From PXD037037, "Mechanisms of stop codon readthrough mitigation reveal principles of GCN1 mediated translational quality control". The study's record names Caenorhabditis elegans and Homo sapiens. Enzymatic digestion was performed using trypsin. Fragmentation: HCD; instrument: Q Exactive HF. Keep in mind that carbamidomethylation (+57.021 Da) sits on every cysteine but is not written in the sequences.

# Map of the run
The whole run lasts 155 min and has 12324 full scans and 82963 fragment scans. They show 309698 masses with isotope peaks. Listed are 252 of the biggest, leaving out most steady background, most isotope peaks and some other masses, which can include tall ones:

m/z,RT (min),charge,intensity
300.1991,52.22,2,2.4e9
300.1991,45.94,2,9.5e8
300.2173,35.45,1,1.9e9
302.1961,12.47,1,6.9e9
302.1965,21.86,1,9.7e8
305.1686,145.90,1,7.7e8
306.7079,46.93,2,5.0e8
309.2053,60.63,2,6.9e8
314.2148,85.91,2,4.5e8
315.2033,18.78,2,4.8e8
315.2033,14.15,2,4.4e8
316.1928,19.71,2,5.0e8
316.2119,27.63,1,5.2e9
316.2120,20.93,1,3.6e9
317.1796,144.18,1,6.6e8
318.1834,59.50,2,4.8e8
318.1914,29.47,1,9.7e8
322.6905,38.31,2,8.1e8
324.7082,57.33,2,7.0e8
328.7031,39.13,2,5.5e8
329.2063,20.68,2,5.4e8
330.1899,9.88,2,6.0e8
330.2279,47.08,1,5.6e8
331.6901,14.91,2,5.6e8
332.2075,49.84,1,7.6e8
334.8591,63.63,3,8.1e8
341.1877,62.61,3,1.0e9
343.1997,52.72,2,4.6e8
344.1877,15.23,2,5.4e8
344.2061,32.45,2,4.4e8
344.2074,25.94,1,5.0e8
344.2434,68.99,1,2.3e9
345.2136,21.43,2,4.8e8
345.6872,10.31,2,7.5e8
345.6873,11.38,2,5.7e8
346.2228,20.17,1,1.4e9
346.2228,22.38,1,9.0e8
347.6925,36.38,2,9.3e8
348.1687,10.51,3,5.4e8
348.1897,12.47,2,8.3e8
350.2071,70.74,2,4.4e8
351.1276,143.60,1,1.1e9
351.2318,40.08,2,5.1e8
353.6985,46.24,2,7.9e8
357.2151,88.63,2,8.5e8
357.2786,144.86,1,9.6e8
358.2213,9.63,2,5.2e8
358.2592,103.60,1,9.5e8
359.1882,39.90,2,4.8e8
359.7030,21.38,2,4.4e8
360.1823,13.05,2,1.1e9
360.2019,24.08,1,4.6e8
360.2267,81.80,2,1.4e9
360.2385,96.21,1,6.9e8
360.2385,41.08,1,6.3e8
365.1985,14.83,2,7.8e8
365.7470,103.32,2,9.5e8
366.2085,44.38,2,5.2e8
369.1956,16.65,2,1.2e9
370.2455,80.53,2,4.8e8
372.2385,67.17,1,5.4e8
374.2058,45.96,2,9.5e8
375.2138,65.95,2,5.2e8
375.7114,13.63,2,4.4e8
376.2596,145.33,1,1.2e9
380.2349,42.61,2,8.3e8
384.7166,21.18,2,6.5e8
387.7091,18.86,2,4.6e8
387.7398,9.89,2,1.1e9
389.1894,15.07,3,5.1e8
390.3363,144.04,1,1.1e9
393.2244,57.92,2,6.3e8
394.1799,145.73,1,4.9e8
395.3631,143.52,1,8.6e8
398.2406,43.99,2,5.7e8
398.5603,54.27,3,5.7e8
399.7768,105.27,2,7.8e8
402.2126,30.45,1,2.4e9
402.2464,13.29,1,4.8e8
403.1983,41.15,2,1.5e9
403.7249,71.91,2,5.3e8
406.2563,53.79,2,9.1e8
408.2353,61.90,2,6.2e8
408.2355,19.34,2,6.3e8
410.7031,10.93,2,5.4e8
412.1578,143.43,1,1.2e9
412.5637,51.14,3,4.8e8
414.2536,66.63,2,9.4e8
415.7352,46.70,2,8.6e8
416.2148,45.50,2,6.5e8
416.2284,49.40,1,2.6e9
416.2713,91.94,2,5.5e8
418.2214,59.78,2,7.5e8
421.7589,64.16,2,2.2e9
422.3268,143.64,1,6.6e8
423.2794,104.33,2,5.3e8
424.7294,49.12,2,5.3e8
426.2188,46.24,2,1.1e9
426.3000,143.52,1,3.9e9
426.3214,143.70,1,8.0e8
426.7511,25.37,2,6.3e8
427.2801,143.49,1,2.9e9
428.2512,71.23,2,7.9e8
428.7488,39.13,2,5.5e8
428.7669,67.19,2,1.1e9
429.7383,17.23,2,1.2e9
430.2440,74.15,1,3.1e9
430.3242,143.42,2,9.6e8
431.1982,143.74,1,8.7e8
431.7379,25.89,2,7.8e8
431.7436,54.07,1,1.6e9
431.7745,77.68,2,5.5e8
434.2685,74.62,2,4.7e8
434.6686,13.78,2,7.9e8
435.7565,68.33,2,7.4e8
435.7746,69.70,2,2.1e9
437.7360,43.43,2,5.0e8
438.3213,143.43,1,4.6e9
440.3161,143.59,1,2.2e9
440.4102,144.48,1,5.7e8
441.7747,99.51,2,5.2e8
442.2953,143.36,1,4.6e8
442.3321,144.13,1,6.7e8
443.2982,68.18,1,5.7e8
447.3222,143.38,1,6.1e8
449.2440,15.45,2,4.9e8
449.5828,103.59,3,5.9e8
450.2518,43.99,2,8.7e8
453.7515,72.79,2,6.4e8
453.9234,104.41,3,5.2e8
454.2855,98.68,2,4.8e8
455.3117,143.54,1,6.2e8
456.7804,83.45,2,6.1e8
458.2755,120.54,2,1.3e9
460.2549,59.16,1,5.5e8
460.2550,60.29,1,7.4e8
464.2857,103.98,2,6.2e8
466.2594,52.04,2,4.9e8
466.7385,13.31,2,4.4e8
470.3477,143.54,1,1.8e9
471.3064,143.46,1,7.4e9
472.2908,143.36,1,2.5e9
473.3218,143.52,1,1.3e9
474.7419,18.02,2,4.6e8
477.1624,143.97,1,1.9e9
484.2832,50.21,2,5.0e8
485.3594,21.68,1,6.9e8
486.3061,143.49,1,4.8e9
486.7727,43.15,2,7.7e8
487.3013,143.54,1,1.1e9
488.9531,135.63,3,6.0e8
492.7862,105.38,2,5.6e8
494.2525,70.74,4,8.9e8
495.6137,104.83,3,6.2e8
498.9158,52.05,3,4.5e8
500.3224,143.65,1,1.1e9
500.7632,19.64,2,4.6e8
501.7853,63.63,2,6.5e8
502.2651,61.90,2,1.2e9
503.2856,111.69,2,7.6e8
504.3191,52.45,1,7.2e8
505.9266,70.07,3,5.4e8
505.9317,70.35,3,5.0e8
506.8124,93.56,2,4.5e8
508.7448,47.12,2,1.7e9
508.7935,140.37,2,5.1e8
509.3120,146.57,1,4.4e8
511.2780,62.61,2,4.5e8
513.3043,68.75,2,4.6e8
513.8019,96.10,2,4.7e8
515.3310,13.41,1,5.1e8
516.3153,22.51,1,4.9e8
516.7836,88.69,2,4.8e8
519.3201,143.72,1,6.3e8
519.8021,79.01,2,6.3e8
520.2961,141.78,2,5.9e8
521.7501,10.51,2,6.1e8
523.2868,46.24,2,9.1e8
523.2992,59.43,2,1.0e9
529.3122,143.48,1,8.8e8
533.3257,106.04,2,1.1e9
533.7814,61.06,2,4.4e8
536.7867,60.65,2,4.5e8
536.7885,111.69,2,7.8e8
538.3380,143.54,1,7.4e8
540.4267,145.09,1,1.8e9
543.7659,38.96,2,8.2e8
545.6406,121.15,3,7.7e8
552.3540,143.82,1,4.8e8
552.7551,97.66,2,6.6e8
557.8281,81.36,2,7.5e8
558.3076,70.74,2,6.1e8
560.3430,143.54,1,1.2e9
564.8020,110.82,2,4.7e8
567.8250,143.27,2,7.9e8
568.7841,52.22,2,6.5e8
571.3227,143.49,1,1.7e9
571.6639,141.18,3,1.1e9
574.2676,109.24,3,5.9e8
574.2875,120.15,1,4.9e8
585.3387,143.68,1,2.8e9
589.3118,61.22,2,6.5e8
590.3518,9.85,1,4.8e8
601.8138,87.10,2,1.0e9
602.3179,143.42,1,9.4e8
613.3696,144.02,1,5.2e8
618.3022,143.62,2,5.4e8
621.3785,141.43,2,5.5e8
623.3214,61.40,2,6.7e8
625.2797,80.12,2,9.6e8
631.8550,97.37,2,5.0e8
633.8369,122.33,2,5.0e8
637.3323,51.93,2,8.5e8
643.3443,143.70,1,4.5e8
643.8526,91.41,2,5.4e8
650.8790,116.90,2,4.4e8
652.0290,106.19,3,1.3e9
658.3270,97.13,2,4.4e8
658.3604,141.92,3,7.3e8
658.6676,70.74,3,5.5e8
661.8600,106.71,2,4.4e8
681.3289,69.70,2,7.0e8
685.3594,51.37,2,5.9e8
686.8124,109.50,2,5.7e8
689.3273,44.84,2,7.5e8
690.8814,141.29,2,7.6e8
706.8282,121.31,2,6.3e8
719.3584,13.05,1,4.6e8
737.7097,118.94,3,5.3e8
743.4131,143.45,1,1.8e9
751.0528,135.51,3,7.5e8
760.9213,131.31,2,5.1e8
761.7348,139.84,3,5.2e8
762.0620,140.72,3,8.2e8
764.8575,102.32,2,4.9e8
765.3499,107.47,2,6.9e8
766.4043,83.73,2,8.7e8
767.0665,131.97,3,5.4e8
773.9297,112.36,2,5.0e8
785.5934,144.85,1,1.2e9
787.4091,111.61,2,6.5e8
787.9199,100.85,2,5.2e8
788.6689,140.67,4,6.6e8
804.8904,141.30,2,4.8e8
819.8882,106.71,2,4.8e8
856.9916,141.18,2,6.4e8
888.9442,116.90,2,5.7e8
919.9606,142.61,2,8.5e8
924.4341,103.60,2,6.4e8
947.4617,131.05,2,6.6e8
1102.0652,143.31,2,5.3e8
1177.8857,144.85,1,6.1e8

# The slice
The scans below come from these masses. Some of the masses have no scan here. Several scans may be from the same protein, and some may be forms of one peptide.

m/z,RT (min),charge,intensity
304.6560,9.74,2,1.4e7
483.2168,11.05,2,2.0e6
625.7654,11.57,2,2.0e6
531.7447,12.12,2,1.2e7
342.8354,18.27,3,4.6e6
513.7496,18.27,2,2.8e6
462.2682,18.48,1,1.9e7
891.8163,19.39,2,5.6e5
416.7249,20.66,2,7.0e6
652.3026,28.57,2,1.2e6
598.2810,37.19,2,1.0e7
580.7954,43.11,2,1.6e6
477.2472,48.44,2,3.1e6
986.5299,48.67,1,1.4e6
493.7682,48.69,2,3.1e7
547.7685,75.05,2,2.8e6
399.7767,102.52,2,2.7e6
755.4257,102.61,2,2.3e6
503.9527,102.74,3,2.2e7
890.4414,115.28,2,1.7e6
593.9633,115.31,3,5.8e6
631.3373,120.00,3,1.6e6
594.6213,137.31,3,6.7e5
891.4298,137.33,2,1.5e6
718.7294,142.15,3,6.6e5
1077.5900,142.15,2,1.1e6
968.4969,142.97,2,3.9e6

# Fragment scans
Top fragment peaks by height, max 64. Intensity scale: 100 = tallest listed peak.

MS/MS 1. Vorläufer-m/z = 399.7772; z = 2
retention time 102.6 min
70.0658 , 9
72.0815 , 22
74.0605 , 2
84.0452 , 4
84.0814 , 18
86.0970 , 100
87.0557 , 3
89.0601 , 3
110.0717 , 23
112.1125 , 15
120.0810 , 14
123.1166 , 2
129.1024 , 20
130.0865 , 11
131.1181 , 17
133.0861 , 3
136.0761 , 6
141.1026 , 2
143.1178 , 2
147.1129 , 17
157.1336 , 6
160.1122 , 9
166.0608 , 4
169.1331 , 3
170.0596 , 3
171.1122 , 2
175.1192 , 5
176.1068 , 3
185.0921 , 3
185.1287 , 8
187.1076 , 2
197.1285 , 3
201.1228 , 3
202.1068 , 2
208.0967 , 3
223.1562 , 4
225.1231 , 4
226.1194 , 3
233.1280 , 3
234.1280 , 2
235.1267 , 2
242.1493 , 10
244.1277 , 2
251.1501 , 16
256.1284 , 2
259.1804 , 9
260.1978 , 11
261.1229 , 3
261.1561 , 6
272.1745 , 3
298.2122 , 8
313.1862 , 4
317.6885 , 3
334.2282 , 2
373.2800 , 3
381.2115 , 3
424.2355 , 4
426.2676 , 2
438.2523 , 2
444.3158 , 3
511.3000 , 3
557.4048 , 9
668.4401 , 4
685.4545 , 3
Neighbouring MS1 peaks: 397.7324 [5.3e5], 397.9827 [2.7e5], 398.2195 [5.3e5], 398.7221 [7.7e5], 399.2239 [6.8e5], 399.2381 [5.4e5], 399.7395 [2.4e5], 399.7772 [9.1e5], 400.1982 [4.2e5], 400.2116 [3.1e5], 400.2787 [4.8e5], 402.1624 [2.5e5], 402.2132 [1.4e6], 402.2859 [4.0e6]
Fragment annotation: 147.1129 is y1, 260.1978 is y2, 373.2800 is y3, 444.3158 is y4, 557.4048 is y5, 685.4545 is y6, 242.1493 is b2, 426.2676 is b4, 129.1024 is y1-H2O, 130.0865 is y1-NH3, 668.4401 is y6-NH3, 225.1231 is b2-NH3, 298.2122 is internal LAI, 313.1862 is internal QLA, 84.0452 is immonium Q-NH3, 84.0814 is immonium K-NH3, 86.0970 is immonium L/I
Suggested sequence: LQLAIIK [0.99]

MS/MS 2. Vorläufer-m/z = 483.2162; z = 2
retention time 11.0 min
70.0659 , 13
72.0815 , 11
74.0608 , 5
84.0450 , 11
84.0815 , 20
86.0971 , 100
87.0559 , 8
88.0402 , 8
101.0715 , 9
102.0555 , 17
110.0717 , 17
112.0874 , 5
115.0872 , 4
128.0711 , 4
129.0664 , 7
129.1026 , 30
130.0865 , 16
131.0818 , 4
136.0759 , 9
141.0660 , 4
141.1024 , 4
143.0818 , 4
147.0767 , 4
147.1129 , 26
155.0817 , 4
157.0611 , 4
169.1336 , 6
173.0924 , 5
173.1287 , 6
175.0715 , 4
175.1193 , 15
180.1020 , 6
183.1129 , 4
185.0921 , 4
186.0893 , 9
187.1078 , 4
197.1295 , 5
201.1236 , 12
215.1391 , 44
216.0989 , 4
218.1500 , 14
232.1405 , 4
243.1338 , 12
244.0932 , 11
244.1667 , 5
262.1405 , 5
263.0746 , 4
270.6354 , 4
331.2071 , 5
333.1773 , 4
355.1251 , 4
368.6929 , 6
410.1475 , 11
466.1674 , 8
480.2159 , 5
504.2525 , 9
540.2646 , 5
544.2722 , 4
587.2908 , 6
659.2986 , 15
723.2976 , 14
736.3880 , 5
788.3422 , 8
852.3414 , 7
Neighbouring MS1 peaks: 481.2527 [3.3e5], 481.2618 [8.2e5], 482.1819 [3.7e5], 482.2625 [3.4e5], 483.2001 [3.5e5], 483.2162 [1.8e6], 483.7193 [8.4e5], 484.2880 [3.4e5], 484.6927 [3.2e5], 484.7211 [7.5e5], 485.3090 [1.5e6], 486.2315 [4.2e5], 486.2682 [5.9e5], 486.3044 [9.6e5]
Fragment annotation: 147.1129 is y1, 218.1500 is y2, 333.1773 is y3, 480.2159 is y4, 723.2976 is y6, 852.3414 is y7, 243.1338 is b2, 129.1026 is y1-H2O, 130.0865 is y1-NH3, 201.1236 is y2-NH3, 544.2722 is y5-CH4SO, 659.2986 is y6-CH4SO, 788.3422 is y7-CH4SO, 215.1391 is a2, 84.0450 is immonium E-H2O, 84.0815 is immonium K-NH3, 86.0971 is immonium L/I, 88.0402 is immonium D, 101.0715 is immonium Q, 102.0555 is immonium E
Suggested sequence: LEDQM[+15.9949]DAK [0.99]

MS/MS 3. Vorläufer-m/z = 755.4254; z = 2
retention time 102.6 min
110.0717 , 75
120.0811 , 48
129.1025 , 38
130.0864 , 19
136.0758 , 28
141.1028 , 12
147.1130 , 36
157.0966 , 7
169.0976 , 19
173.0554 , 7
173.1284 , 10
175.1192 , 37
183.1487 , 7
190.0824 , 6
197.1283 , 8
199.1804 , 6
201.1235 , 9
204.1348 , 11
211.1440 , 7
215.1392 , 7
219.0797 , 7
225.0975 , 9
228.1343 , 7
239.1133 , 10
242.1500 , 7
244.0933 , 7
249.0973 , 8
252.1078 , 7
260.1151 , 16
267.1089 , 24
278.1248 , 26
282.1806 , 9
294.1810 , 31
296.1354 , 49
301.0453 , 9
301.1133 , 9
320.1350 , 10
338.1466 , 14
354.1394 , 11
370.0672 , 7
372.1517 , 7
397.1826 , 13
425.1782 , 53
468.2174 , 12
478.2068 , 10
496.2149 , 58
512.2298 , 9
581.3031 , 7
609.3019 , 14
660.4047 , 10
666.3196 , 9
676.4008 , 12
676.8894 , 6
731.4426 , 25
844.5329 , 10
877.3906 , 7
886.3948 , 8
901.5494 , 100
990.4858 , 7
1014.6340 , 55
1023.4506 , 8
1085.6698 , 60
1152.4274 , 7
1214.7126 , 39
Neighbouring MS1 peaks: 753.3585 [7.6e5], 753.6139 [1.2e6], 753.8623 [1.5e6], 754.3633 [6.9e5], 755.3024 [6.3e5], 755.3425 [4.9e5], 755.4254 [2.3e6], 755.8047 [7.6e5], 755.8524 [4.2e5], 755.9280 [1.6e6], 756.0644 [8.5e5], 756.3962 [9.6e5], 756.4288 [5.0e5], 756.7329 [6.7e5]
Fragment annotation: 175.1192 is y1, 660.4047 is y6, 731.4426 is y7, 844.5329 is y8, 901.5494 is y9, 1014.6340 is y10, 1085.6698 is y11, 1214.7126 is y12, 296.1354 is b3, 425.1782 is b4, 496.2149 is b5, 609.3019 is b6, 666.3196 is b7, 278.1248 is b3-H2O, 478.2068 is b5-H2O, 397.1826 is a4, 468.2174 is a5, 581.3031 is a6, 173.1284 is internal TV-CO, 201.1235 is internal TV, 225.0975 is internal SH, 239.1133 is internal HE-CO, 242.1500 is internal AIG, 249.0973 is internal HE-H2O, 267.1089 is internal HE, 320.1350 is internal HEA-H2O, 338.1466 is internal HEA, 354.1394 is internal SHE, 110.0717 is immonium H
Suggested sequence: ASHEAIGLATVTALR [0.99]

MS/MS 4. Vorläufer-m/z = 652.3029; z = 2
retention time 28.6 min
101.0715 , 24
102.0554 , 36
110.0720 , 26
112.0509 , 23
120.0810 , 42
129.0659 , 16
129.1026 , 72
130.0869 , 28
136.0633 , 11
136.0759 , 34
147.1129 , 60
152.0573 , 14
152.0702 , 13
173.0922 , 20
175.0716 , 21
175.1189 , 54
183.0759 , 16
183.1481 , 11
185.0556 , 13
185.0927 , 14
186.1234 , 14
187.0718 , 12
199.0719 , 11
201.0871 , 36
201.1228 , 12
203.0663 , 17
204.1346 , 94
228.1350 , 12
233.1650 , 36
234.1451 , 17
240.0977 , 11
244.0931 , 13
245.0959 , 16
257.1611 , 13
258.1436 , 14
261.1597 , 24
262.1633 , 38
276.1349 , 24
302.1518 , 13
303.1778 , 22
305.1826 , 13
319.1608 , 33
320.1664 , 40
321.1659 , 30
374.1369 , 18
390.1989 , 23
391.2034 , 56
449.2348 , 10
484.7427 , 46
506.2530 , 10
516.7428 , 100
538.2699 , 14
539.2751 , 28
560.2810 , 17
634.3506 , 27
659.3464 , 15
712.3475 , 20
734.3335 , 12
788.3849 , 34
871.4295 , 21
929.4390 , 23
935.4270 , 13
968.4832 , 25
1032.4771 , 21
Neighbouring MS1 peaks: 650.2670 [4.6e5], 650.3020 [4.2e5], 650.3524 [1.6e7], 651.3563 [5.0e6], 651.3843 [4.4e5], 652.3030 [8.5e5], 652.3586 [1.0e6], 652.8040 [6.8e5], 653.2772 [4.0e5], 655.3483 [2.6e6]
Fragment annotation: 175.1189 is y1, 303.1778 is y2, 560.2810 is y4, 659.3464 is y5, 788.3849 is y6, 935.4270 is y7, 1032.4771 is y8, 516.7428 is y8²⁺, 201.0871 is b2, 871.4295 is y7-CH4SO, 968.4832 is y8-CH4SO, 484.7427 is y8-CH4SO²⁺, 183.0759 is b2-H2O, 102.0554 is a1, 173.0922 is a2, 374.1369 is internal PM[+15.9949]E, 101.0715 is immonium Q
Suggested sequence: EAAPM[+15.9949]EVQEQR [0.99]

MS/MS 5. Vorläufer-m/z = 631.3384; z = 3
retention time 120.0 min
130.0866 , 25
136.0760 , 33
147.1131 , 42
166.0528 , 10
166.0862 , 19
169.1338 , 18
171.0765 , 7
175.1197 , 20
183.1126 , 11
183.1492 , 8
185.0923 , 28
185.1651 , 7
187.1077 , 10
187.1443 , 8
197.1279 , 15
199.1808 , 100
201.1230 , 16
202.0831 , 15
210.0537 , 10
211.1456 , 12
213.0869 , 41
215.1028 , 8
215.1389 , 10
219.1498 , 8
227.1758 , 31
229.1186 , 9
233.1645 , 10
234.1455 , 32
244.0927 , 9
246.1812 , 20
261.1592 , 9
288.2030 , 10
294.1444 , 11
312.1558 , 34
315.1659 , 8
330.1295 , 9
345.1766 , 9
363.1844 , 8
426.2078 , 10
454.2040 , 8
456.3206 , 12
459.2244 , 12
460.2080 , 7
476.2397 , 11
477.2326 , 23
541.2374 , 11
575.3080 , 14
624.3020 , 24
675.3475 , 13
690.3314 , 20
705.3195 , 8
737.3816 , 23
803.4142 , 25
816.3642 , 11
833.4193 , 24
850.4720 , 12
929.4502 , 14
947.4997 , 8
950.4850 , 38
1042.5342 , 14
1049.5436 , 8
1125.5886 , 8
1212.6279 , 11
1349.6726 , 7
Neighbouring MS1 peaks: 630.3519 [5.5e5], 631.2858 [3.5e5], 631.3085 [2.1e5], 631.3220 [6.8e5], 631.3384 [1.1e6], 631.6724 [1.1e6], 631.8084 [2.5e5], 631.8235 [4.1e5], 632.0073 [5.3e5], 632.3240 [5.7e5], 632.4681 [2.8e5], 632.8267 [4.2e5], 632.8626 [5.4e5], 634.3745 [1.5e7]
Fragment annotation: 147.1131 is y1, 234.1455 is y2, 363.1844 is y3, 477.2326 is y4, 624.3020 is y5, 737.3816 is y6, 850.4720 is y7, 1125.5886 is y9, 1212.6279 is y10, 1349.6726 is y11, 675.3475 is y11²⁺, 833.4193 is y14²⁺, 227.1758 is b2, 1042.5342 is b9, 130.0866 is y1-NH3, 345.1766 is y3-H2O, 459.2244 is y4-H2O, 460.2080 is y4-NH3, 199.1808 is a2, 454.2040 is internal TSQH
Suggested sequence: IITSQHSFQILFNESK [0.99]
Looks chimeric with: DPVFIDVDDVK [z=2] - 213.0869 is b2, 246.1812 is y2, 312.1558 is b3, 476.2397 is y4, 575.3080 is y5, 690.3314 is y6, 803.4142 is y7, 950.4850 is y8

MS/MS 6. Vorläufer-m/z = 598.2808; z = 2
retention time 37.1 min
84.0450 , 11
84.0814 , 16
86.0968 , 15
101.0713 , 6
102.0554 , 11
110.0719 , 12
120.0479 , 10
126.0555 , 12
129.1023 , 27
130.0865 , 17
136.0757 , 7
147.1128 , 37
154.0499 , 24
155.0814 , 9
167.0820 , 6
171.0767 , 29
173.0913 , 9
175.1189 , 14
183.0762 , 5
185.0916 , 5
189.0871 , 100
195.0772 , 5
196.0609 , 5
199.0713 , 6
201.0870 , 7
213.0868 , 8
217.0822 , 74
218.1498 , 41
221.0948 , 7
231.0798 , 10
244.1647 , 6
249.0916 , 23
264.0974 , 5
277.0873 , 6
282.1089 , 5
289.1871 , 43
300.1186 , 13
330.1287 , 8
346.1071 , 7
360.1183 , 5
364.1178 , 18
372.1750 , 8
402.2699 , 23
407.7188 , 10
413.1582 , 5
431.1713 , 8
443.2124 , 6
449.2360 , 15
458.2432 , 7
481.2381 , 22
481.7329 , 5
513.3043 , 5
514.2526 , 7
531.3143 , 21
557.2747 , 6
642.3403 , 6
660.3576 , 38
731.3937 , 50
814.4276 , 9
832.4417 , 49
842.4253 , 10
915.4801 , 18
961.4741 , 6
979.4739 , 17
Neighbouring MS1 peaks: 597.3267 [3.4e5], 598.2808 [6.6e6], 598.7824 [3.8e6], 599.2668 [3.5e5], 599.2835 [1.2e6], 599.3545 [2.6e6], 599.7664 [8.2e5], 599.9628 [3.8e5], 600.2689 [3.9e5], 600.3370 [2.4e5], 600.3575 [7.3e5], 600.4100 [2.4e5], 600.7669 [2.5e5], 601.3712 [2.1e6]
Fragment annotation: 147.1128 is y1, 218.1498 is y2, 289.1871 is y3, 402.2699 is y4, 531.3143 is y5, 660.3576 is y6, 731.3937 is y7, 832.4417 is y8, 979.4739 is y9, 217.0822 is b2, 364.1178 is b3, 129.1023 is y1-H2O, 130.0865 is y1-NH3, 513.3043 is y5-H2O, 642.3403 is y6-H2O, 814.4276 is y8-H2O, 407.7188 is y8-H2O²⁺, 915.4801 is y9-CH4SO, 961.4741 is y9-H2O, 481.2381 is y9-H2O²⁺, 481.7329 is y9-NH3²⁺, 199.0713 is b2-H2O, 300.1186 is b3-CH4SO, 346.1071 is b3-H2O, 189.0871 is a2, 155.0814 is internal TA-H2O, 173.0913 is internal TA, 183.0762 is internal AE-H2O, 201.0870 is internal AE, 221.0948 is internal M[+15.9949]T-CO, 231.0798 is internal M[+15.9949]T-H2O, 249.0916 is internal M[+15.9949]T, 277.0873 is internal EM[+15.9949], 330.1287 is internal AEE, 372.1750 is internal EEL, 443.2124 is internal AEEL, 84.0450 is immonium E-H2O, 84.0814 is immonium K-NH3, 86.0968 is immonium L/I, 102.0554 is immonium E
Suggested sequence: SEM[+15.9949]TAEELAAK [0.99]

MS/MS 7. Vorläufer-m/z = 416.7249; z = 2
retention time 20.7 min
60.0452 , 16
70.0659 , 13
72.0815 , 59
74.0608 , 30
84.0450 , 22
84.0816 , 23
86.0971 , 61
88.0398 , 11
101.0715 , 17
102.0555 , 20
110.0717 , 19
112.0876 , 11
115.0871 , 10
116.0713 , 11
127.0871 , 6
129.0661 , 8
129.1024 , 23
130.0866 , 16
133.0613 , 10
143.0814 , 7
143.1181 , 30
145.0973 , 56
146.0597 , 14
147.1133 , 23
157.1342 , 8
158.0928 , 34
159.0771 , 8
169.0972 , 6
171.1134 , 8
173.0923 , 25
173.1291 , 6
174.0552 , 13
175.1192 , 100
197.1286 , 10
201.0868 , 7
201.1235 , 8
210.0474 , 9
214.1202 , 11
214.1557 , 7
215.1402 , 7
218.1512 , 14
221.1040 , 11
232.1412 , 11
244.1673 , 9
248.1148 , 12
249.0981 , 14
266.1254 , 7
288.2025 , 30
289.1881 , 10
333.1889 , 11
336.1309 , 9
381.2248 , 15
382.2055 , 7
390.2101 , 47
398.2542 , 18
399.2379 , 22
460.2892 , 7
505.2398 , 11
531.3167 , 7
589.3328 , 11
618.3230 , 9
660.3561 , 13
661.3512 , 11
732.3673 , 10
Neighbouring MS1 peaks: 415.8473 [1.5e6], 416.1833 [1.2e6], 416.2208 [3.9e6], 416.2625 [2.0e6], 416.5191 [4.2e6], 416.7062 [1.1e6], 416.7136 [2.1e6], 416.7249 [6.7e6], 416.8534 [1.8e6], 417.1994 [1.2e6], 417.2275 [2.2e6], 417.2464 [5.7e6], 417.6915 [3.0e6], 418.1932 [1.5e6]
Against scan 6, this peptide measures about 363.11 Da lighter. Recurring here: scan 6's y1, y2, y3, y5 and y6.
Fragment annotation: 147.1133 is y1, 218.1512 is y2, 289.1881 is y3, 531.3167 is y5, 660.3561 is y6, 173.0923 is b2, 129.1024 is y1-H2O, 130.0866 is y1-NH3, 201.1235 is y2-NH3, 74.0608 is a1, 145.0973 is a2, 84.0450 is immonium E-H2O, 84.0816 is immonium K-NH3, 86.0971 is immonium L/I, 102.0555 is immonium E
Suggested sequence: TAEELAAK [0.80]

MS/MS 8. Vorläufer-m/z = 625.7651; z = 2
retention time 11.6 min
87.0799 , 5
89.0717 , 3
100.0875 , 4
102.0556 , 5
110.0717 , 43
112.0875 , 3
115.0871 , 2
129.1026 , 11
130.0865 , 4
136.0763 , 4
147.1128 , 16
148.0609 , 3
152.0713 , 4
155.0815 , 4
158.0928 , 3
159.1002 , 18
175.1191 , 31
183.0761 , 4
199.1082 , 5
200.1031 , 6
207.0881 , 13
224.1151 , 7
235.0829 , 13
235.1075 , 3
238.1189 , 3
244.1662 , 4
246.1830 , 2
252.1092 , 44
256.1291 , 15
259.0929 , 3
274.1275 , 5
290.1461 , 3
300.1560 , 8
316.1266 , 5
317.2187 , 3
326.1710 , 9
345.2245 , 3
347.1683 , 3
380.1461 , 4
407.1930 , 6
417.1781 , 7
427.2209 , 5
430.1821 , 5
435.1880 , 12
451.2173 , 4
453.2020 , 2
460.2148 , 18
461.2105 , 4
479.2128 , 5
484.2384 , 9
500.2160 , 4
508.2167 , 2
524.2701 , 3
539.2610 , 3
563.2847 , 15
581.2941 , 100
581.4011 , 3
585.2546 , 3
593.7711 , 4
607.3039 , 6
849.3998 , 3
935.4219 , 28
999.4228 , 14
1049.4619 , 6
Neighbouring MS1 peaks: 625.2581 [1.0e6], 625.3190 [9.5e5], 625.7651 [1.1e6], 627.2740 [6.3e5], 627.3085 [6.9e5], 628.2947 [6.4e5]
Fragment annotation: 175.1191 is y1, 539.2610 is y4, 999.4228 is y8, 500.2160 is y8²⁺, 252.1092 is b2, 158.0928 is y1-NH3, 935.4219 is y8-CH4SO, 1049.4619 is y9-CH4SO, 235.0829 is b2-NH3, 224.1151 is a2, 593.7711 is precursor-CH4SO²⁺, 380.1461 is internal SEY, 102.0556 is immonium E, 110.0717 is immonium H, 112.0875 is immonium R-NH3, 136.0763 is immonium Y
Suggested sequence: HNPM[+15.9949]SEYNSR [0.90]

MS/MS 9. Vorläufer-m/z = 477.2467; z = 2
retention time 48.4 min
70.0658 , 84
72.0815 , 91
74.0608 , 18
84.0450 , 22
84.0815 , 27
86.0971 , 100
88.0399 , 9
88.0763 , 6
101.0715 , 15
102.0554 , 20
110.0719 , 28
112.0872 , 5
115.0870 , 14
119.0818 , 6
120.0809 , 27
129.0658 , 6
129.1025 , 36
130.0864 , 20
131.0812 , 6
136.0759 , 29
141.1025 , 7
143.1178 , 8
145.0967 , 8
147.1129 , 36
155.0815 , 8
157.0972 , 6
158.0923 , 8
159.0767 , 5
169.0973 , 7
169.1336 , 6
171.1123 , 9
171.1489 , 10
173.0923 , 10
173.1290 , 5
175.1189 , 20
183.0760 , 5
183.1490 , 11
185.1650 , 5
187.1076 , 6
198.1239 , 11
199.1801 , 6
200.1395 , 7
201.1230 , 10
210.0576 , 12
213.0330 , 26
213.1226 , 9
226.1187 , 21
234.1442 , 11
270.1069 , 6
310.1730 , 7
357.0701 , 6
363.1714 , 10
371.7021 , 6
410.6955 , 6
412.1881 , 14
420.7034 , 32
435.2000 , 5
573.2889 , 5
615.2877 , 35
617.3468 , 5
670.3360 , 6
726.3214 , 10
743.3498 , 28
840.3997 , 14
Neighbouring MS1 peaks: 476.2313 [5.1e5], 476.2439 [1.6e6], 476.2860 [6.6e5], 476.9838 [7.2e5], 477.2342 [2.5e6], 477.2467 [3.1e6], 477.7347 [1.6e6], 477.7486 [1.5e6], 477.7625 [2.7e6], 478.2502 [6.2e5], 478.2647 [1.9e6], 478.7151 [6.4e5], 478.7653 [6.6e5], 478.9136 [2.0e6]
Fragment annotation: 175.1189 is y1, 615.2877 is y4, 743.3498 is y5, 840.3997 is y6, 420.7034 is y6²⁺, 158.0923 is y1-NH3, 435.2000 is y3-NH3, 726.3214 is y5-NH3, 412.1881 is y6-NH3²⁺, 183.1490 is a2, 70.0658 is immonium P, 84.0450 is immonium Q-NH3, 86.0971 is immonium L/I, 101.0715 is immonium Q, 112.0872 is immonium R-NH3, 136.0759 is immonium Y
Suggested sequence: IPQYNYR [0.75]

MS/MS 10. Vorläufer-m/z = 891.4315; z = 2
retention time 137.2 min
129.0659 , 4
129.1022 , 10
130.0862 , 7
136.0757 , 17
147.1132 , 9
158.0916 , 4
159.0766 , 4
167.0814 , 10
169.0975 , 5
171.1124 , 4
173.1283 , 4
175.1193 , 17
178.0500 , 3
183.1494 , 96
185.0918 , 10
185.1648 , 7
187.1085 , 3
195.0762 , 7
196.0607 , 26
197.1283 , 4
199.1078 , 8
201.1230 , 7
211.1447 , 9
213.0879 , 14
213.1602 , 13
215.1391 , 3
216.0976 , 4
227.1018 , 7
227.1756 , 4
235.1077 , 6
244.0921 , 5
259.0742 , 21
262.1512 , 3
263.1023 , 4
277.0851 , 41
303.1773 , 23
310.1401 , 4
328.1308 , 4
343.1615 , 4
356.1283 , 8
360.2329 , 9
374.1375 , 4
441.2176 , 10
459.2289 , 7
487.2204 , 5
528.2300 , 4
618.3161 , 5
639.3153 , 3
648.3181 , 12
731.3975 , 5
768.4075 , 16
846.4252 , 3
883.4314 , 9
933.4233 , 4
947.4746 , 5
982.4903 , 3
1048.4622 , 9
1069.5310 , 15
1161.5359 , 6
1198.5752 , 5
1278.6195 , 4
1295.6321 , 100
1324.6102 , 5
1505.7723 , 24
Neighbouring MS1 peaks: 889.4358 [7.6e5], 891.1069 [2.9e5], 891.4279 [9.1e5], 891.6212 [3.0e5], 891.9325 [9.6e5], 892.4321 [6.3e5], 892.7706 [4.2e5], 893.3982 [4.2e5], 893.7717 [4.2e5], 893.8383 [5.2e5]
Fragment annotation: 175.1193 is y1, 262.1512 is y2, 768.4075 is y6, 883.4314 is y7, 982.4903 is y8, 1069.5310 is y9, 1198.5752 is y10, 1295.6321 is y11, 648.3181 is y11²⁺, 1505.7723 is y13, 277.0851 is b2, 374.1375 is b3, 487.2204 is b4, 158.0916 is y1-NH3, 1278.6195 is y11-NH3, 639.3153 is y11-H2O²⁺, 213.0879 is b2-CH4SO, 259.0742 is b2-H2O, 310.1401 is b3-CH4SO, 356.1283 is b3-H2O, 459.2289 is a4, 169.0975 is internal SV-H2O, 183.1494 is internal PI-CO, 185.1648 is internal LV-CO, 187.1085 is internal SV, 199.1078 is internal PE-CO, 211.1447 is internal PI, 213.1602 is internal LV, 227.1018 is internal PE, 528.2300 is internal PESVD, 136.0757 is immonium Y
Suggested sequence: EM[+15.9949]PIPESVDMYLVSR [0.99]

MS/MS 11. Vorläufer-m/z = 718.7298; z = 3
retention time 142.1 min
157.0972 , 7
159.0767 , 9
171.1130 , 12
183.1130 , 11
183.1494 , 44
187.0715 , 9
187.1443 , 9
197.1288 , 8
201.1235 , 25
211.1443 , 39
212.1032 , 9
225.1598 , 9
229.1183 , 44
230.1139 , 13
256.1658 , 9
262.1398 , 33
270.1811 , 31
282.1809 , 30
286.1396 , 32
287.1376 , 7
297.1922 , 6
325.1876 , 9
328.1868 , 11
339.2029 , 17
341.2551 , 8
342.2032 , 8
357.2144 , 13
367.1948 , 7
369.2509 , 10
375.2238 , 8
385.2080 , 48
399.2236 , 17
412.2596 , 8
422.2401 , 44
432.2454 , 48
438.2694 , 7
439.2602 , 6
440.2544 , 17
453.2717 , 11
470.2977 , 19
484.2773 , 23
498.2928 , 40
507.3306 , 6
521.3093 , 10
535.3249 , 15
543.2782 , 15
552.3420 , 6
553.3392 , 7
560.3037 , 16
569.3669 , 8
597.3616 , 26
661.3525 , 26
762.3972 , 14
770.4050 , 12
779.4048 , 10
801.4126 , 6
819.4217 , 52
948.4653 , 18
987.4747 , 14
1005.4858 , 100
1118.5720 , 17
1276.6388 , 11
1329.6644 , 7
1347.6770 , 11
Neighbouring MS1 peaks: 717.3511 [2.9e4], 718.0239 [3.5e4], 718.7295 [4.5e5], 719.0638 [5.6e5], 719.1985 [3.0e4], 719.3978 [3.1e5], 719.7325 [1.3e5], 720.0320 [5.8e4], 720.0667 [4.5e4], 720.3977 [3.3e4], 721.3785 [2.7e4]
Fragment annotation: 262.1398 is y2, 375.2238 is y3, 432.2454 is y4, 560.3037 is y5, 661.3525 is y6, 762.3972 is y7, 819.4217 is y8, 948.4653 is y9, 1005.4858 is y10, 1118.5720 is y11, 1276.6388 is y13, 1347.6770 is y14, 779.4048 is y16²⁺, 229.1183 is b2, 342.2032 is b3, 399.2236 is b4, 498.2928 is b5, 597.3616 is b6, 357.2144 is y3-H2O, 543.2782 is y5-NH3, 801.4126 is y8-H2O, 987.4747 is y10-H2O, 1329.6644 is y14-H2O, 770.4050 is y16-H2O²⁺, 201.1235 is a2, 470.2977 is a5, 569.3669 is a6, 157.0972 is internal GV, 159.0767 is internal GT, 171.1130 is internal LG, 183.1494 is internal PL-CO, 187.0715 is internal GE, 197.1288 is internal VP, 211.1443 is internal PL, 212.1032 is internal TQ-H2O, 230.1139 is internal TQ, 256.1658 is internal GVV, 270.1811 is internal LGV, 282.1809 is internal PLA, 286.1396 is internal DLG, 287.1376 is internal TQG, 339.2029 is internal PLAG, 369.2509 is internal LGVV, 385.2080 is internal DLGV, 440.2544 is internal PLAGT, 553.3392 is internal PLAGTI
Suggested sequence: LDLGVVPLAGTIGEGTTQGLDK [0.99]

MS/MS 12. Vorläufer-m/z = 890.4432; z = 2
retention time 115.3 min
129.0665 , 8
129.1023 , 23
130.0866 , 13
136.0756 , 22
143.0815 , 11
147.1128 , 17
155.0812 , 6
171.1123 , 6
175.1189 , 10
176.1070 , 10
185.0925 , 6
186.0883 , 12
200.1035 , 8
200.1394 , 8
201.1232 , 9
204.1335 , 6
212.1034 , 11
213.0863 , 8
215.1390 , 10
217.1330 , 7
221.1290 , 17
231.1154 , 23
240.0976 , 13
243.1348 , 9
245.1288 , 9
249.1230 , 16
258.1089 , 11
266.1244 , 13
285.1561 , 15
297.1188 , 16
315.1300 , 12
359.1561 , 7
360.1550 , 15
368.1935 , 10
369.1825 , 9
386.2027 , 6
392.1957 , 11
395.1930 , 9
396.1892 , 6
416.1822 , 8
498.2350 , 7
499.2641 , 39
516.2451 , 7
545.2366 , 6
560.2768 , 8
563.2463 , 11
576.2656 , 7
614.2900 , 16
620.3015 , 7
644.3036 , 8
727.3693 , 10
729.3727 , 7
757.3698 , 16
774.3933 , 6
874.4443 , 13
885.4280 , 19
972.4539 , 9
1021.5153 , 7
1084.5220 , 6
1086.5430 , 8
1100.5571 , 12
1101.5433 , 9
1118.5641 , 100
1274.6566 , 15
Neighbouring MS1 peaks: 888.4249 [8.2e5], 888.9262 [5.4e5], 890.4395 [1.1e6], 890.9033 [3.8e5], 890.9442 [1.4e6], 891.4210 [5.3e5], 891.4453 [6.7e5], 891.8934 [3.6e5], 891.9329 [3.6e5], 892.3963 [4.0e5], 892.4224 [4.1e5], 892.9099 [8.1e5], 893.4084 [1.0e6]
Fragment annotation: 147.1128 is y1, 499.2641 is y4, 614.2900 is y5, 727.3693 is y6, 874.4443 is y7, 1021.5153 is y8, 1118.5641 is y9, 1274.6566 is y11, 249.1230 is b2, 563.2463 is b5, 129.1023 is y1-H2O, 130.0866 is y1-NH3, 1100.5571 is y9-H2O, 1101.5433 is y9-NH3, 757.3698 is y13-H2O²⁺, 231.1154 is b2-H2O, 360.1550 is b3-H2O, 545.2366 is b5-H2O, 644.3036 is b6-H2O, 221.1290 is a2, 186.0883 is internal QG, 217.1330 is internal PF-CO, 240.0976 is internal EQ-H2O, 245.1288 is internal PF, 258.1089 is internal EQ, 266.1244 is internal HQ, 285.1561 is internal QGV, 297.1188 is internal EQG-H2O, 315.1300 is internal EQG, 359.1561 is internal TEQ, 392.1957 is internal PFF
Suggested sequence: FTEQGVPFFIDHQSK [0.99]

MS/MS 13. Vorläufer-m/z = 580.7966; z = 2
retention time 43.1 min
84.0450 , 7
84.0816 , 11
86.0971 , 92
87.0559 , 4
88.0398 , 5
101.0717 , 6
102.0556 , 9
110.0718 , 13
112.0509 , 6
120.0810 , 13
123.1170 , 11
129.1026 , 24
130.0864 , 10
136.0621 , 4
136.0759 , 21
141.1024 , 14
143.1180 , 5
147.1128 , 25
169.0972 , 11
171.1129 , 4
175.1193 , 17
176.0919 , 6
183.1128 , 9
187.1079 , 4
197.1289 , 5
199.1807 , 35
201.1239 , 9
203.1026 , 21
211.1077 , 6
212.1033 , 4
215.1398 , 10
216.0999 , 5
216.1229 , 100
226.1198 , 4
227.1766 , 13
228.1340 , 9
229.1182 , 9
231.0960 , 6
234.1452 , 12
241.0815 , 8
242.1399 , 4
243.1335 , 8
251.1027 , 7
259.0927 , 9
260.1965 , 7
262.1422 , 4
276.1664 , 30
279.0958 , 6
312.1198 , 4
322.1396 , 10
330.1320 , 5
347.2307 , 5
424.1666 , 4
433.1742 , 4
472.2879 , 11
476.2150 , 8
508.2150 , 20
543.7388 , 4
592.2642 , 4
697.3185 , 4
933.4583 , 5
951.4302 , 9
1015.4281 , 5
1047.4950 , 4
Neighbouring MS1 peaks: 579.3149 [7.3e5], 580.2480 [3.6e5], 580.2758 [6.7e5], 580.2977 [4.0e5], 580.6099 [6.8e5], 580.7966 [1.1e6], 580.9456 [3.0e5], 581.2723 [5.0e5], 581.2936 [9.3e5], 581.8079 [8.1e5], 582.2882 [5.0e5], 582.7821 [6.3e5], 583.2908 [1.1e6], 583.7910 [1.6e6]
Fragment annotation: 147.1128 is y1, 234.1452 is y2, 347.2307 is y3, 933.4583 is y8, 1047.4950 is y9, 228.1340 is b2, 129.1026 is y1-H2O, 130.0864 is y1-NH3, 211.1077 is b2-NH3, 84.0450 is immonium E-H2O, 84.0816 is immonium K-NH3, 86.0971 is immonium L/I, 87.0559 is immonium N, 88.0398 is immonium D, 102.0556 is immonium E
Suggested sequence: LNEENDVISK [0.99]

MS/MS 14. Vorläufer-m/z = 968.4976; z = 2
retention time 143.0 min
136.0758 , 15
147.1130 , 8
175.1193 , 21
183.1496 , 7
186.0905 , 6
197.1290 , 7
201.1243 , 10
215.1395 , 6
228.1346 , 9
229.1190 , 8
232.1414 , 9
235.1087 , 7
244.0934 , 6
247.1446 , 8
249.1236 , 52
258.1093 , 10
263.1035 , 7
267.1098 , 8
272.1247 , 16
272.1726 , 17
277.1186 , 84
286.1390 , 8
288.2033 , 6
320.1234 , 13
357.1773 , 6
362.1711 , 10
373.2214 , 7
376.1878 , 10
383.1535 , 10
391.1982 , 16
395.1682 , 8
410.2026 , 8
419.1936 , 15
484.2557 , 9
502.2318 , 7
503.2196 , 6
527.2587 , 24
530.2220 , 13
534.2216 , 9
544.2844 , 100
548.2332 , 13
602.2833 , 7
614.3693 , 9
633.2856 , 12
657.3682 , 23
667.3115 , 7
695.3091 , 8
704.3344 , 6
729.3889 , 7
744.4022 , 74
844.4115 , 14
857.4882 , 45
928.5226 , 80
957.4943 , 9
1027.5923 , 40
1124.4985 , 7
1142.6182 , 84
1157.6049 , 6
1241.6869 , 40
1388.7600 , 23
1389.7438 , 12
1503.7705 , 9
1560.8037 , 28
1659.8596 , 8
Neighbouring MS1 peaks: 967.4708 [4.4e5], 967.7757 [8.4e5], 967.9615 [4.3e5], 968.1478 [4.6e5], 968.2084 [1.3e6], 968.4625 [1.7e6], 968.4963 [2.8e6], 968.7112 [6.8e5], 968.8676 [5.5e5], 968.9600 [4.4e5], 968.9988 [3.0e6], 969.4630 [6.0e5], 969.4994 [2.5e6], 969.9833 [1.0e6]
Fragment annotation: 175.1193 is y1, 232.1414 is y2, 544.2844 is y5, 657.3682 is y6, 744.4022 is y7, 857.4882 is y8, 928.5226 is y9, 1027.5923 is y10, 1142.6182 is y11, 1241.6869 is y12, 1388.7600 is y13, 1503.7705 is y14, 1560.8037 is y15, 1659.8596 is y16, 277.1186 is b2, 376.1878 is b3, 548.2332 is b5, 695.3091 is b6, 527.2587 is y5-NH3, 530.2220 is b5-H2O, 249.1236 is a2, 667.3115 is a6, 201.1243 is internal IS, 229.1190 is internal EV, 235.1087 is internal DF-CO, 247.1446 is internal FV, 263.1035 is internal DF, 272.1247 is internal VGD, 286.1390 is internal EVG, 320.1234 is internal GDF, 362.1711 is internal DFV, 419.1936 is internal VGDF
Suggested sequence: FEVGDFVDVAISLPSQGR [0.99]

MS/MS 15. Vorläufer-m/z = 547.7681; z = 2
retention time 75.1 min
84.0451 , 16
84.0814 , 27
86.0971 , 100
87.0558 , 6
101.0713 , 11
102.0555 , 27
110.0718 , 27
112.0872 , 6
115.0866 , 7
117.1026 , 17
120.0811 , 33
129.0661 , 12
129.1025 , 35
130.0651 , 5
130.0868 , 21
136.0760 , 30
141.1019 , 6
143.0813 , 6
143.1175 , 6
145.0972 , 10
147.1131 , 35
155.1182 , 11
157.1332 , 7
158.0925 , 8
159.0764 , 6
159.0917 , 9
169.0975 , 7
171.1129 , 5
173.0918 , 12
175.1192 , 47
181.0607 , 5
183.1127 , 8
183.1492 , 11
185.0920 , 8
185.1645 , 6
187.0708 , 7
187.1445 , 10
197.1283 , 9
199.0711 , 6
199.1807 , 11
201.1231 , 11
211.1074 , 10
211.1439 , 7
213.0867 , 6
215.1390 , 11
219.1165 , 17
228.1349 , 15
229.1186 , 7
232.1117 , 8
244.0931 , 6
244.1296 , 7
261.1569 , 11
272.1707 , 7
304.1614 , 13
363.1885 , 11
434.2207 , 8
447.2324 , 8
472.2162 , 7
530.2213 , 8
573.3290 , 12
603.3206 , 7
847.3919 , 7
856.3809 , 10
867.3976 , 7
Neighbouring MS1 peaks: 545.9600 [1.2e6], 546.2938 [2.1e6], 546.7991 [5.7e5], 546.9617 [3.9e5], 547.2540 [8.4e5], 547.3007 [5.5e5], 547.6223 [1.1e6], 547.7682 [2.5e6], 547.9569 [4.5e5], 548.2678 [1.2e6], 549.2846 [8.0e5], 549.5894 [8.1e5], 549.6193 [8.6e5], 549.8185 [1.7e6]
Fragment annotation: 147.1131 is y1, 261.1569 is y2, 447.2324 is y3, 867.3976 is y7, 228.1349 is b2, 129.1025 is y1-H2O, 130.0868 is y1-NH3, 244.1296 is y2-NH3, 211.1074 is b2-NH3, 84.0451 is immonium Q-NH3, 84.0814 is immonium K-NH3, 87.0558 is immonium N, 101.0713 is immonium Q, 120.0811 is immonium F, 159.0917 is immonium W
Suggested sequence: VQTGFDWNK [0.95]
Looks chimeric with: GREEPTGEVLPITDK [z=3] - 363.1885 is y3, 472.2162 is b4, 573.3290 is y5, 856.3809 is b8

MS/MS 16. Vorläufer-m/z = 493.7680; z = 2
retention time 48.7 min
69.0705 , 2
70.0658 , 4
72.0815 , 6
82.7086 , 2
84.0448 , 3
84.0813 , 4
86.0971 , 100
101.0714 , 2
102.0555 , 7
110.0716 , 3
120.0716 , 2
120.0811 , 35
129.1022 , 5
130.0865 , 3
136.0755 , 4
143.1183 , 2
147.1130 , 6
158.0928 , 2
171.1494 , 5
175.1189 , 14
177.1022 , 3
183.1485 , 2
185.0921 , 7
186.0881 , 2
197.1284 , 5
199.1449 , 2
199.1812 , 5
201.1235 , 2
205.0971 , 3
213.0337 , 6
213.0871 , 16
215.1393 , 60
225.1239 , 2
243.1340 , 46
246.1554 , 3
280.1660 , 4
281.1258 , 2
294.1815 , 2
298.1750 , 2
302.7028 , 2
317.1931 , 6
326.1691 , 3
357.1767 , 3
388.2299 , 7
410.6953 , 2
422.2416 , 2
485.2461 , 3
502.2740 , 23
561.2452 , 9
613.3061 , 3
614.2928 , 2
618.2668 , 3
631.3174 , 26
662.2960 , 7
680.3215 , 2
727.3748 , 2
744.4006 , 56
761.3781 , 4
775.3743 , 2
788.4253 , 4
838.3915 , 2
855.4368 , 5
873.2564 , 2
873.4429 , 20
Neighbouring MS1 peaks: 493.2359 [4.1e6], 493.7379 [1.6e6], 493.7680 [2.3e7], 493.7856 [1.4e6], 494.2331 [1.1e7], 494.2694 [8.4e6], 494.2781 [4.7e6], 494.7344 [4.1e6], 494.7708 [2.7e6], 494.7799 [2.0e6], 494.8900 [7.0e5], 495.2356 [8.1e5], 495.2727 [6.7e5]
Fragment annotation: 175.1189 is y1, 246.1554 is y2, 317.1931 is y3, 388.2299 is y4, 502.2740 is y5, 631.3174 is y6, 744.4006 is y7, 873.4429 is y8, 243.1340 is b2, 158.0928 is y1-NH3, 613.3061 is y6-H2O, 614.2928 is y6-NH3, 727.3748 is y7-NH3, 855.4368 is y8-H2O, 225.1239 is b2-H2O, 215.1393 is a2, 186.0881 is internal NA, 357.1767 is internal LEN, 84.0448 is immonium E-H2O, 86.0971 is immonium L/I, 102.0555 is immonium E
Suggested sequence: IELENAAAR [0.99]

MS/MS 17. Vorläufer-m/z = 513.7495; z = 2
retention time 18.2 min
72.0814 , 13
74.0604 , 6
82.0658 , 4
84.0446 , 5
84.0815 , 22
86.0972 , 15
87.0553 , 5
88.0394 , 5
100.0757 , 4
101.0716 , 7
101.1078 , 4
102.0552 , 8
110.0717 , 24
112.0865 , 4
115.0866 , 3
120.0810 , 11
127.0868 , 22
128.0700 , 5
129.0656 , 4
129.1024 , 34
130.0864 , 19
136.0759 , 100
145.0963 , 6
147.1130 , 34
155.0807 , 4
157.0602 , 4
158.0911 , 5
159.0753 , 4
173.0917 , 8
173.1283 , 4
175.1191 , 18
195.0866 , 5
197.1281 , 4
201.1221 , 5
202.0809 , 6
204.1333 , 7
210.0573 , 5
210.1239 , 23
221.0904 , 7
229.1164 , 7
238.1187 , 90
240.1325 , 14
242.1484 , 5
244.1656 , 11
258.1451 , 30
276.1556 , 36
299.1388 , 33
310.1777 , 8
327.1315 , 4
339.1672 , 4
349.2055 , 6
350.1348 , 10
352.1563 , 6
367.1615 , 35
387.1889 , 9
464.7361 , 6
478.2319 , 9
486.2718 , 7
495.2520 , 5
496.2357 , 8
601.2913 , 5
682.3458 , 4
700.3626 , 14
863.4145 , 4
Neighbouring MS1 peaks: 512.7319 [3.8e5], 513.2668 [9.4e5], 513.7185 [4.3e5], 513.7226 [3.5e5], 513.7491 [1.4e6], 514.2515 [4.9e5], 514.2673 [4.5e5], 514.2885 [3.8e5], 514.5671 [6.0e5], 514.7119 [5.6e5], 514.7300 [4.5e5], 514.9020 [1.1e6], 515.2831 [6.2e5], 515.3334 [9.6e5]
Fragment annotation: 147.1130 is y1, 349.2055 is y3, 486.2718 is y4, 601.2913 is y5, 700.3626 is y6, 863.4145 is y7, 327.1315 is b2, 129.1024 is y1-H2O, 130.0864 is y1-NH3, 682.3458 is y6-H2O, 299.1388 is a2, 72.0814 is immonium V, 74.0604 is immonium T, 84.0815 is immonium K-NH3, 88.0394 is immonium D, 101.1078 is immonium K, 110.0717 is immonium H, 136.0759 is immonium Y
Suggested sequence: YYVDHTTK [0.99]

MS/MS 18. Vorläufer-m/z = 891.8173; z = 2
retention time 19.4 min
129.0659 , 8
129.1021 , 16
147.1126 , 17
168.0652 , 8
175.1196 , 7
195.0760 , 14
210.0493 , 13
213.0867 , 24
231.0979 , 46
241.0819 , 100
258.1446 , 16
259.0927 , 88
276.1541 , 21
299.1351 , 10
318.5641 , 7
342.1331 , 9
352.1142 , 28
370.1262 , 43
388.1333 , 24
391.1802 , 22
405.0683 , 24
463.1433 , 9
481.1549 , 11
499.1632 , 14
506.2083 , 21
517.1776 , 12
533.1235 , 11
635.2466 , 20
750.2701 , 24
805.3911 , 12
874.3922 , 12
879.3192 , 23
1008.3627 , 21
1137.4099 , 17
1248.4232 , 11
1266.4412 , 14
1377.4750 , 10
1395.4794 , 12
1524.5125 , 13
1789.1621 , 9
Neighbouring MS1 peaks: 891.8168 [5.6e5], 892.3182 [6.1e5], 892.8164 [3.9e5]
Fragment annotation: 147.1126 is y1, 276.1541 is y2, 391.1802 is y3, 506.2083 is y4, 635.2466 is y5, 750.2701 is y6, 879.3192 is y7, 1008.3627 is y8, 1137.4099 is y9, 1266.4412 is y10, 1395.4794 is y11, 1524.5125 is y12, 259.0927 is b2, 388.1333 is b3, 517.1776 is b4, 129.1021 is y1-H2O, 258.1446 is y2-H2O, 1248.4232 is y10-H2O, 1377.4750 is y11-H2O, 241.0819 is b2-H2O, 370.1262 is b3-H2O, 499.1632 is b4-H2O, 231.0979 is a2
Suggested sequence: EEEEEEEEDEDDEK [0.99]

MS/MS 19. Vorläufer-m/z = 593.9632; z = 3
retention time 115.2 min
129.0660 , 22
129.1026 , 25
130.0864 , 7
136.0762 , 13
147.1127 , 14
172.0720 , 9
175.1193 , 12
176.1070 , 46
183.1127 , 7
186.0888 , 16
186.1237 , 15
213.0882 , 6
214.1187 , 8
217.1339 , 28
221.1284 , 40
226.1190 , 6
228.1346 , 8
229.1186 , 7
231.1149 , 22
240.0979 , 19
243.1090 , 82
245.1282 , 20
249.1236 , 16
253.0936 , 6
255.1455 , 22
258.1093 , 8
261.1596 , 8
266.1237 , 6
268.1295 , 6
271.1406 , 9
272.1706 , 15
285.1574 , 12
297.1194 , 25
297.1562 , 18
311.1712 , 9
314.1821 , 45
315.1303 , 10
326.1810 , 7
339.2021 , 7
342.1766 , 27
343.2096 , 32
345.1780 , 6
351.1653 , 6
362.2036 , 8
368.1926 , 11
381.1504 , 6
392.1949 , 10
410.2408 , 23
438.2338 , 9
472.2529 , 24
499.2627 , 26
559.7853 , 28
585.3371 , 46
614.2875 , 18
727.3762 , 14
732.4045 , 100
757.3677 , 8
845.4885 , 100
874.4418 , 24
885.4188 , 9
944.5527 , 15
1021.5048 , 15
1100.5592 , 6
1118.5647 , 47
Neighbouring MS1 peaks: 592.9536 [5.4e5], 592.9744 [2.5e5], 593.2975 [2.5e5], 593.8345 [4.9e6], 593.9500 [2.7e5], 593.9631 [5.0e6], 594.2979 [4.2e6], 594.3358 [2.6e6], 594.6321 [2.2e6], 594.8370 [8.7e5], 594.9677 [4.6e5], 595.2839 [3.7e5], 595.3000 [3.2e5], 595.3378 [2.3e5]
The same neutral mass as scan 12, at another charge and at about the same time. Recurring here: scan 12's b2, y1, y4, y5, y6, y7, y8 and y9.
Fragment annotation: 147.1127 is y1, 362.2036 is y3, 499.2627 is y4, 614.2875 is y5, 727.3762 is y6, 874.4418 is y7, 1021.5048 is y8, 1118.5647 is y9, 559.7853 is y9²⁺, 249.1236 is b2, 129.1026 is y1-H2O, 130.0864 is y1-NH3, 345.1780 is y3-NH3, 1100.5592 is y9-H2O, 231.1149 is b2-H2O, 221.1284 is a2, 285.1574 is internal QGV, 297.1194 is internal EQG-H2O, 315.1303 is internal EQG, 381.1504 is internal DHQ, 392.1949 is internal PFF, 757.3677 is internal PFFIDH
Suggested sequence: FTEQGVPFFIDHQSK [0.99]
Looks chimeric with: AGNVLFLEAPR [z=2] - 129.0660 is b2, 175.1193 is y1, 243.1090 is b3, 272.1706 is y2, 342.1766 is b4, 343.2096 is y3, 472.2529 is y4, 585.3371 is y5, 732.4045 is y6, 845.4885 is y7, 944.5527 is y8

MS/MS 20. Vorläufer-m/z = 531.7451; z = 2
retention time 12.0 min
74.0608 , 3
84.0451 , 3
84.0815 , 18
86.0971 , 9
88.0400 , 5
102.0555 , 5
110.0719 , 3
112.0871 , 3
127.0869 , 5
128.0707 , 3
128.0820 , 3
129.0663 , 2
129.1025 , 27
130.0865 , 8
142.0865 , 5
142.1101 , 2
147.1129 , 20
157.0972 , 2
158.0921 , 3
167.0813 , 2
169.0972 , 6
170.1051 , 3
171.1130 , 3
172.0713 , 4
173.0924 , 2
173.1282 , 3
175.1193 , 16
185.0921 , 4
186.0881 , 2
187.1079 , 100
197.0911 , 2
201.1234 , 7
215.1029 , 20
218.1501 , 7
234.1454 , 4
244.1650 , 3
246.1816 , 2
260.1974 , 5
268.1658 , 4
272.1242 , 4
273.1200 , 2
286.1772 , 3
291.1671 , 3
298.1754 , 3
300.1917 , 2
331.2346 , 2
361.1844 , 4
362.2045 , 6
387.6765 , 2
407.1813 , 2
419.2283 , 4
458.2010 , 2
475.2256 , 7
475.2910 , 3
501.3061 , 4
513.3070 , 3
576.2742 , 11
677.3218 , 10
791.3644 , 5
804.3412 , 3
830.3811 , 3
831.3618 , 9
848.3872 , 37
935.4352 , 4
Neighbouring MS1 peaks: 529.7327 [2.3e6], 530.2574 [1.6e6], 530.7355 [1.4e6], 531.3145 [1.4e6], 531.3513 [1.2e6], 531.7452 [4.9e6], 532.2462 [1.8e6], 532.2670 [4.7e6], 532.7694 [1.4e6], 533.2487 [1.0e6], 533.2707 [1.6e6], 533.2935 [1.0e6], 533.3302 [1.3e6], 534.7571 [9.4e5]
Fragment annotation: 175.1193 is y1, 361.1844 is y3, 475.2256 is y4, 576.2742 is y5, 677.3218 is y6, 791.3644 is y7, 848.3872 is y8, 215.1029 is b2, 272.1242 is b3, 158.0921 is y1-NH3, 458.2010 is y4-NH3, 387.6765 is y7-NH3²⁺, 830.3811 is y8-H2O, 831.3618 is y8-NH3, 197.0911 is b2-H2O, 88.0400 is a1, 187.1079 is a2, 129.1025 is internal VG-CO, 157.0972 is internal VG, 172.0713 is internal GN, 273.1200 is internal GNT, 74.0608 is immonium T, 84.0451 is immonium E-H2O, 102.0555 is immonium E, 112.0871 is immonium R-NH3
Suggested sequence: DVGNTTNGER [0.99]

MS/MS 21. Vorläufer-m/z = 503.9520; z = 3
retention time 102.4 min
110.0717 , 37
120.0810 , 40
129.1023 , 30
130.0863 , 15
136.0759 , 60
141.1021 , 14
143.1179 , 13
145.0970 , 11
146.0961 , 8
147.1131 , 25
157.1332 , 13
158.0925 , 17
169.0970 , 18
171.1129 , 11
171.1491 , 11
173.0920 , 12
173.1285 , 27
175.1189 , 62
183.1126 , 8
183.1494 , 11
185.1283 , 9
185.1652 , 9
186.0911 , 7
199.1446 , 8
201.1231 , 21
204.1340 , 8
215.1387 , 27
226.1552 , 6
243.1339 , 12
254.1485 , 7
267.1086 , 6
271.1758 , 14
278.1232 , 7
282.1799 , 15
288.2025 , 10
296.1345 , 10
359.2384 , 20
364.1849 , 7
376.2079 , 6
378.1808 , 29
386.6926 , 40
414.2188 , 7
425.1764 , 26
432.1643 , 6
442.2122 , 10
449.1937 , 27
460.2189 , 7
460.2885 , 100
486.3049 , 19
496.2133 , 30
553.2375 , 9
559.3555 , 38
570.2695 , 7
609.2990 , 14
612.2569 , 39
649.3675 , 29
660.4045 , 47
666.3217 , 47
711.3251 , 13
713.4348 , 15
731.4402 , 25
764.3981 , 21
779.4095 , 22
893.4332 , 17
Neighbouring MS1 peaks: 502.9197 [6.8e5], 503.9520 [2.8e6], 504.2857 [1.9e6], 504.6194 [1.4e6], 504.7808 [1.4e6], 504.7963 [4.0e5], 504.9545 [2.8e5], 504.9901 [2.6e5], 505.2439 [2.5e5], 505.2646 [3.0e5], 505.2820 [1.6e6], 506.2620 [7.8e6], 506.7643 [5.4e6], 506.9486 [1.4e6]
The same neutral mass as scan 3, at another charge and at about the same time. Recurring here: scan 3's b3, b4, b5, b6, b7, y1, y6 and y7.
Fragment annotation: 175.1189 is y1, 288.2025 is y2, 359.2384 is y3, 460.2885 is y4, 559.3555 is y5, 660.4045 is y6, 731.4402 is y7, 296.1345 is b3, 425.1764 is b4, 496.2133 is b5, 609.2990 is b6, 666.3217 is b7, 779.4095 is b8, 158.0925 is y1-NH3, 271.1758 is y2-NH3, 713.4348 is y7-H2O, 278.1232 is b3-H2O, 143.1179 is internal IG-CO, 145.0970 is internal AT-CO, 157.1332 is internal AI-CO, 171.1129 is internal IG, 173.0920 is internal AT, 173.1285 is internal TV-CO, 183.1126 is internal TV-H2O, 185.1283 is internal AI, 201.1231 is internal TV, 267.1086 is internal HE, 110.0717 is immonium H
Suggested sequence: ASHEAIGLATVTALR [0.99]

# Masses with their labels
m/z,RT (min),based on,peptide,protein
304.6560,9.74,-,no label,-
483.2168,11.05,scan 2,LEDQM[+15.9949]DAK,cacn-1
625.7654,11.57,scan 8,HNPM[+15.9949]SEYNSR,C16C10.4
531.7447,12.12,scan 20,DVGNTTNGER,C16C10.4
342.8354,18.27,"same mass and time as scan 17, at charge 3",YYVDHTTK,wwp-1
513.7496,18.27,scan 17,YYVDHTTK,wwp-1
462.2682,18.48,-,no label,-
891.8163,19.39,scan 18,EEEEEEEEDEDDEK,cacn-1
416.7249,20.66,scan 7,TAEELAAK (uncertain),"snr-4, if the peptide is right"
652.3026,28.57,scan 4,EAAPM[+15.9949]EVQEQR,rbmx-2
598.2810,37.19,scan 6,SEM[+15.9949]TAEELAAK,snr-4
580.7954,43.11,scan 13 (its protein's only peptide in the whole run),LNEENDVISK,gbas-1 (rests on one peptide)
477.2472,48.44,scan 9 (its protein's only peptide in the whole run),IPQYNYR (uncertain),"Complex 1 LYR protein domain-containing protein (A0A2R8F5A8), if the peptide is right (rests on one peptide)"
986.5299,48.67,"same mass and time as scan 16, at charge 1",IELENAAAR,abcf-2
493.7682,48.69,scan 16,IELENAAAR,abcf-2
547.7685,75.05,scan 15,VQTGFDWNK,cacn-1
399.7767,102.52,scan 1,LQLAIIK,cacn-1
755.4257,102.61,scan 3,ASHEAIGLATVTALR,aldo-2
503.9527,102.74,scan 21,ASHEAIGLATVTALR,aldo-2
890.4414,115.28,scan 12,FTEQGVPFFIDHQSK,wwp-1
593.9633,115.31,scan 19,FTEQGVPFFIDHQSK,wwp-1
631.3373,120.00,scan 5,IITSQHSFQILFNESK,Galectin (Q9UA61)
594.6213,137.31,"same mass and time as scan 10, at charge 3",EM[+15.9949]PIPESVDMYLVSR,abcf-2
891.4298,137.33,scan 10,EM[+15.9949]PIPESVDMYLVSR,abcf-2
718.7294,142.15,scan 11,LDLGVVPLAGTIGEGTTQGLDK,aldo-2
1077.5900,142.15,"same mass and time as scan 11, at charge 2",LDLGVVPLAGTIGEGTTQGLDK,aldo-2
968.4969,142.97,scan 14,FEVGDFVDVAISLPSQGR,C16C10.4

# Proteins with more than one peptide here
- Scans 1, 2, 15 and 18: 4 peptides of Splicing factor Cactin (cacn-1, G5EG14). These scans cover residues 309-316, 353-359, 389-402 and 549-557 of its 657 residues.
- Scans 3, 11 and 21: 2 peptides of Fructose-bisphosphate aldolase 2 (aldo-2, P46563). These scans cover residues 112-133 and 247-261 of its 366 residues.
- Scans 8, 14 and 20: 3 peptides of Probable histone deacetylase complex subunit SAP18 (C16C10.4, Q09250). These scans cover residues 37-46, 105-114 and 127-144 of its 166 residues.
- Scans 10 and 16: 2 peptides of ABC transporter domain-containing protein (abcf-2, G5EFG4). These scans cover residues 59-67 and 131-145 of its 622 residues.
- Scans 12, 17 and 19: 2 peptides of E3 ubiquitin-protein ligase wwp-1 (wwp-1, Q9N2Z7). These scans cover residues 236-243 and 376-390 of its 794 residues.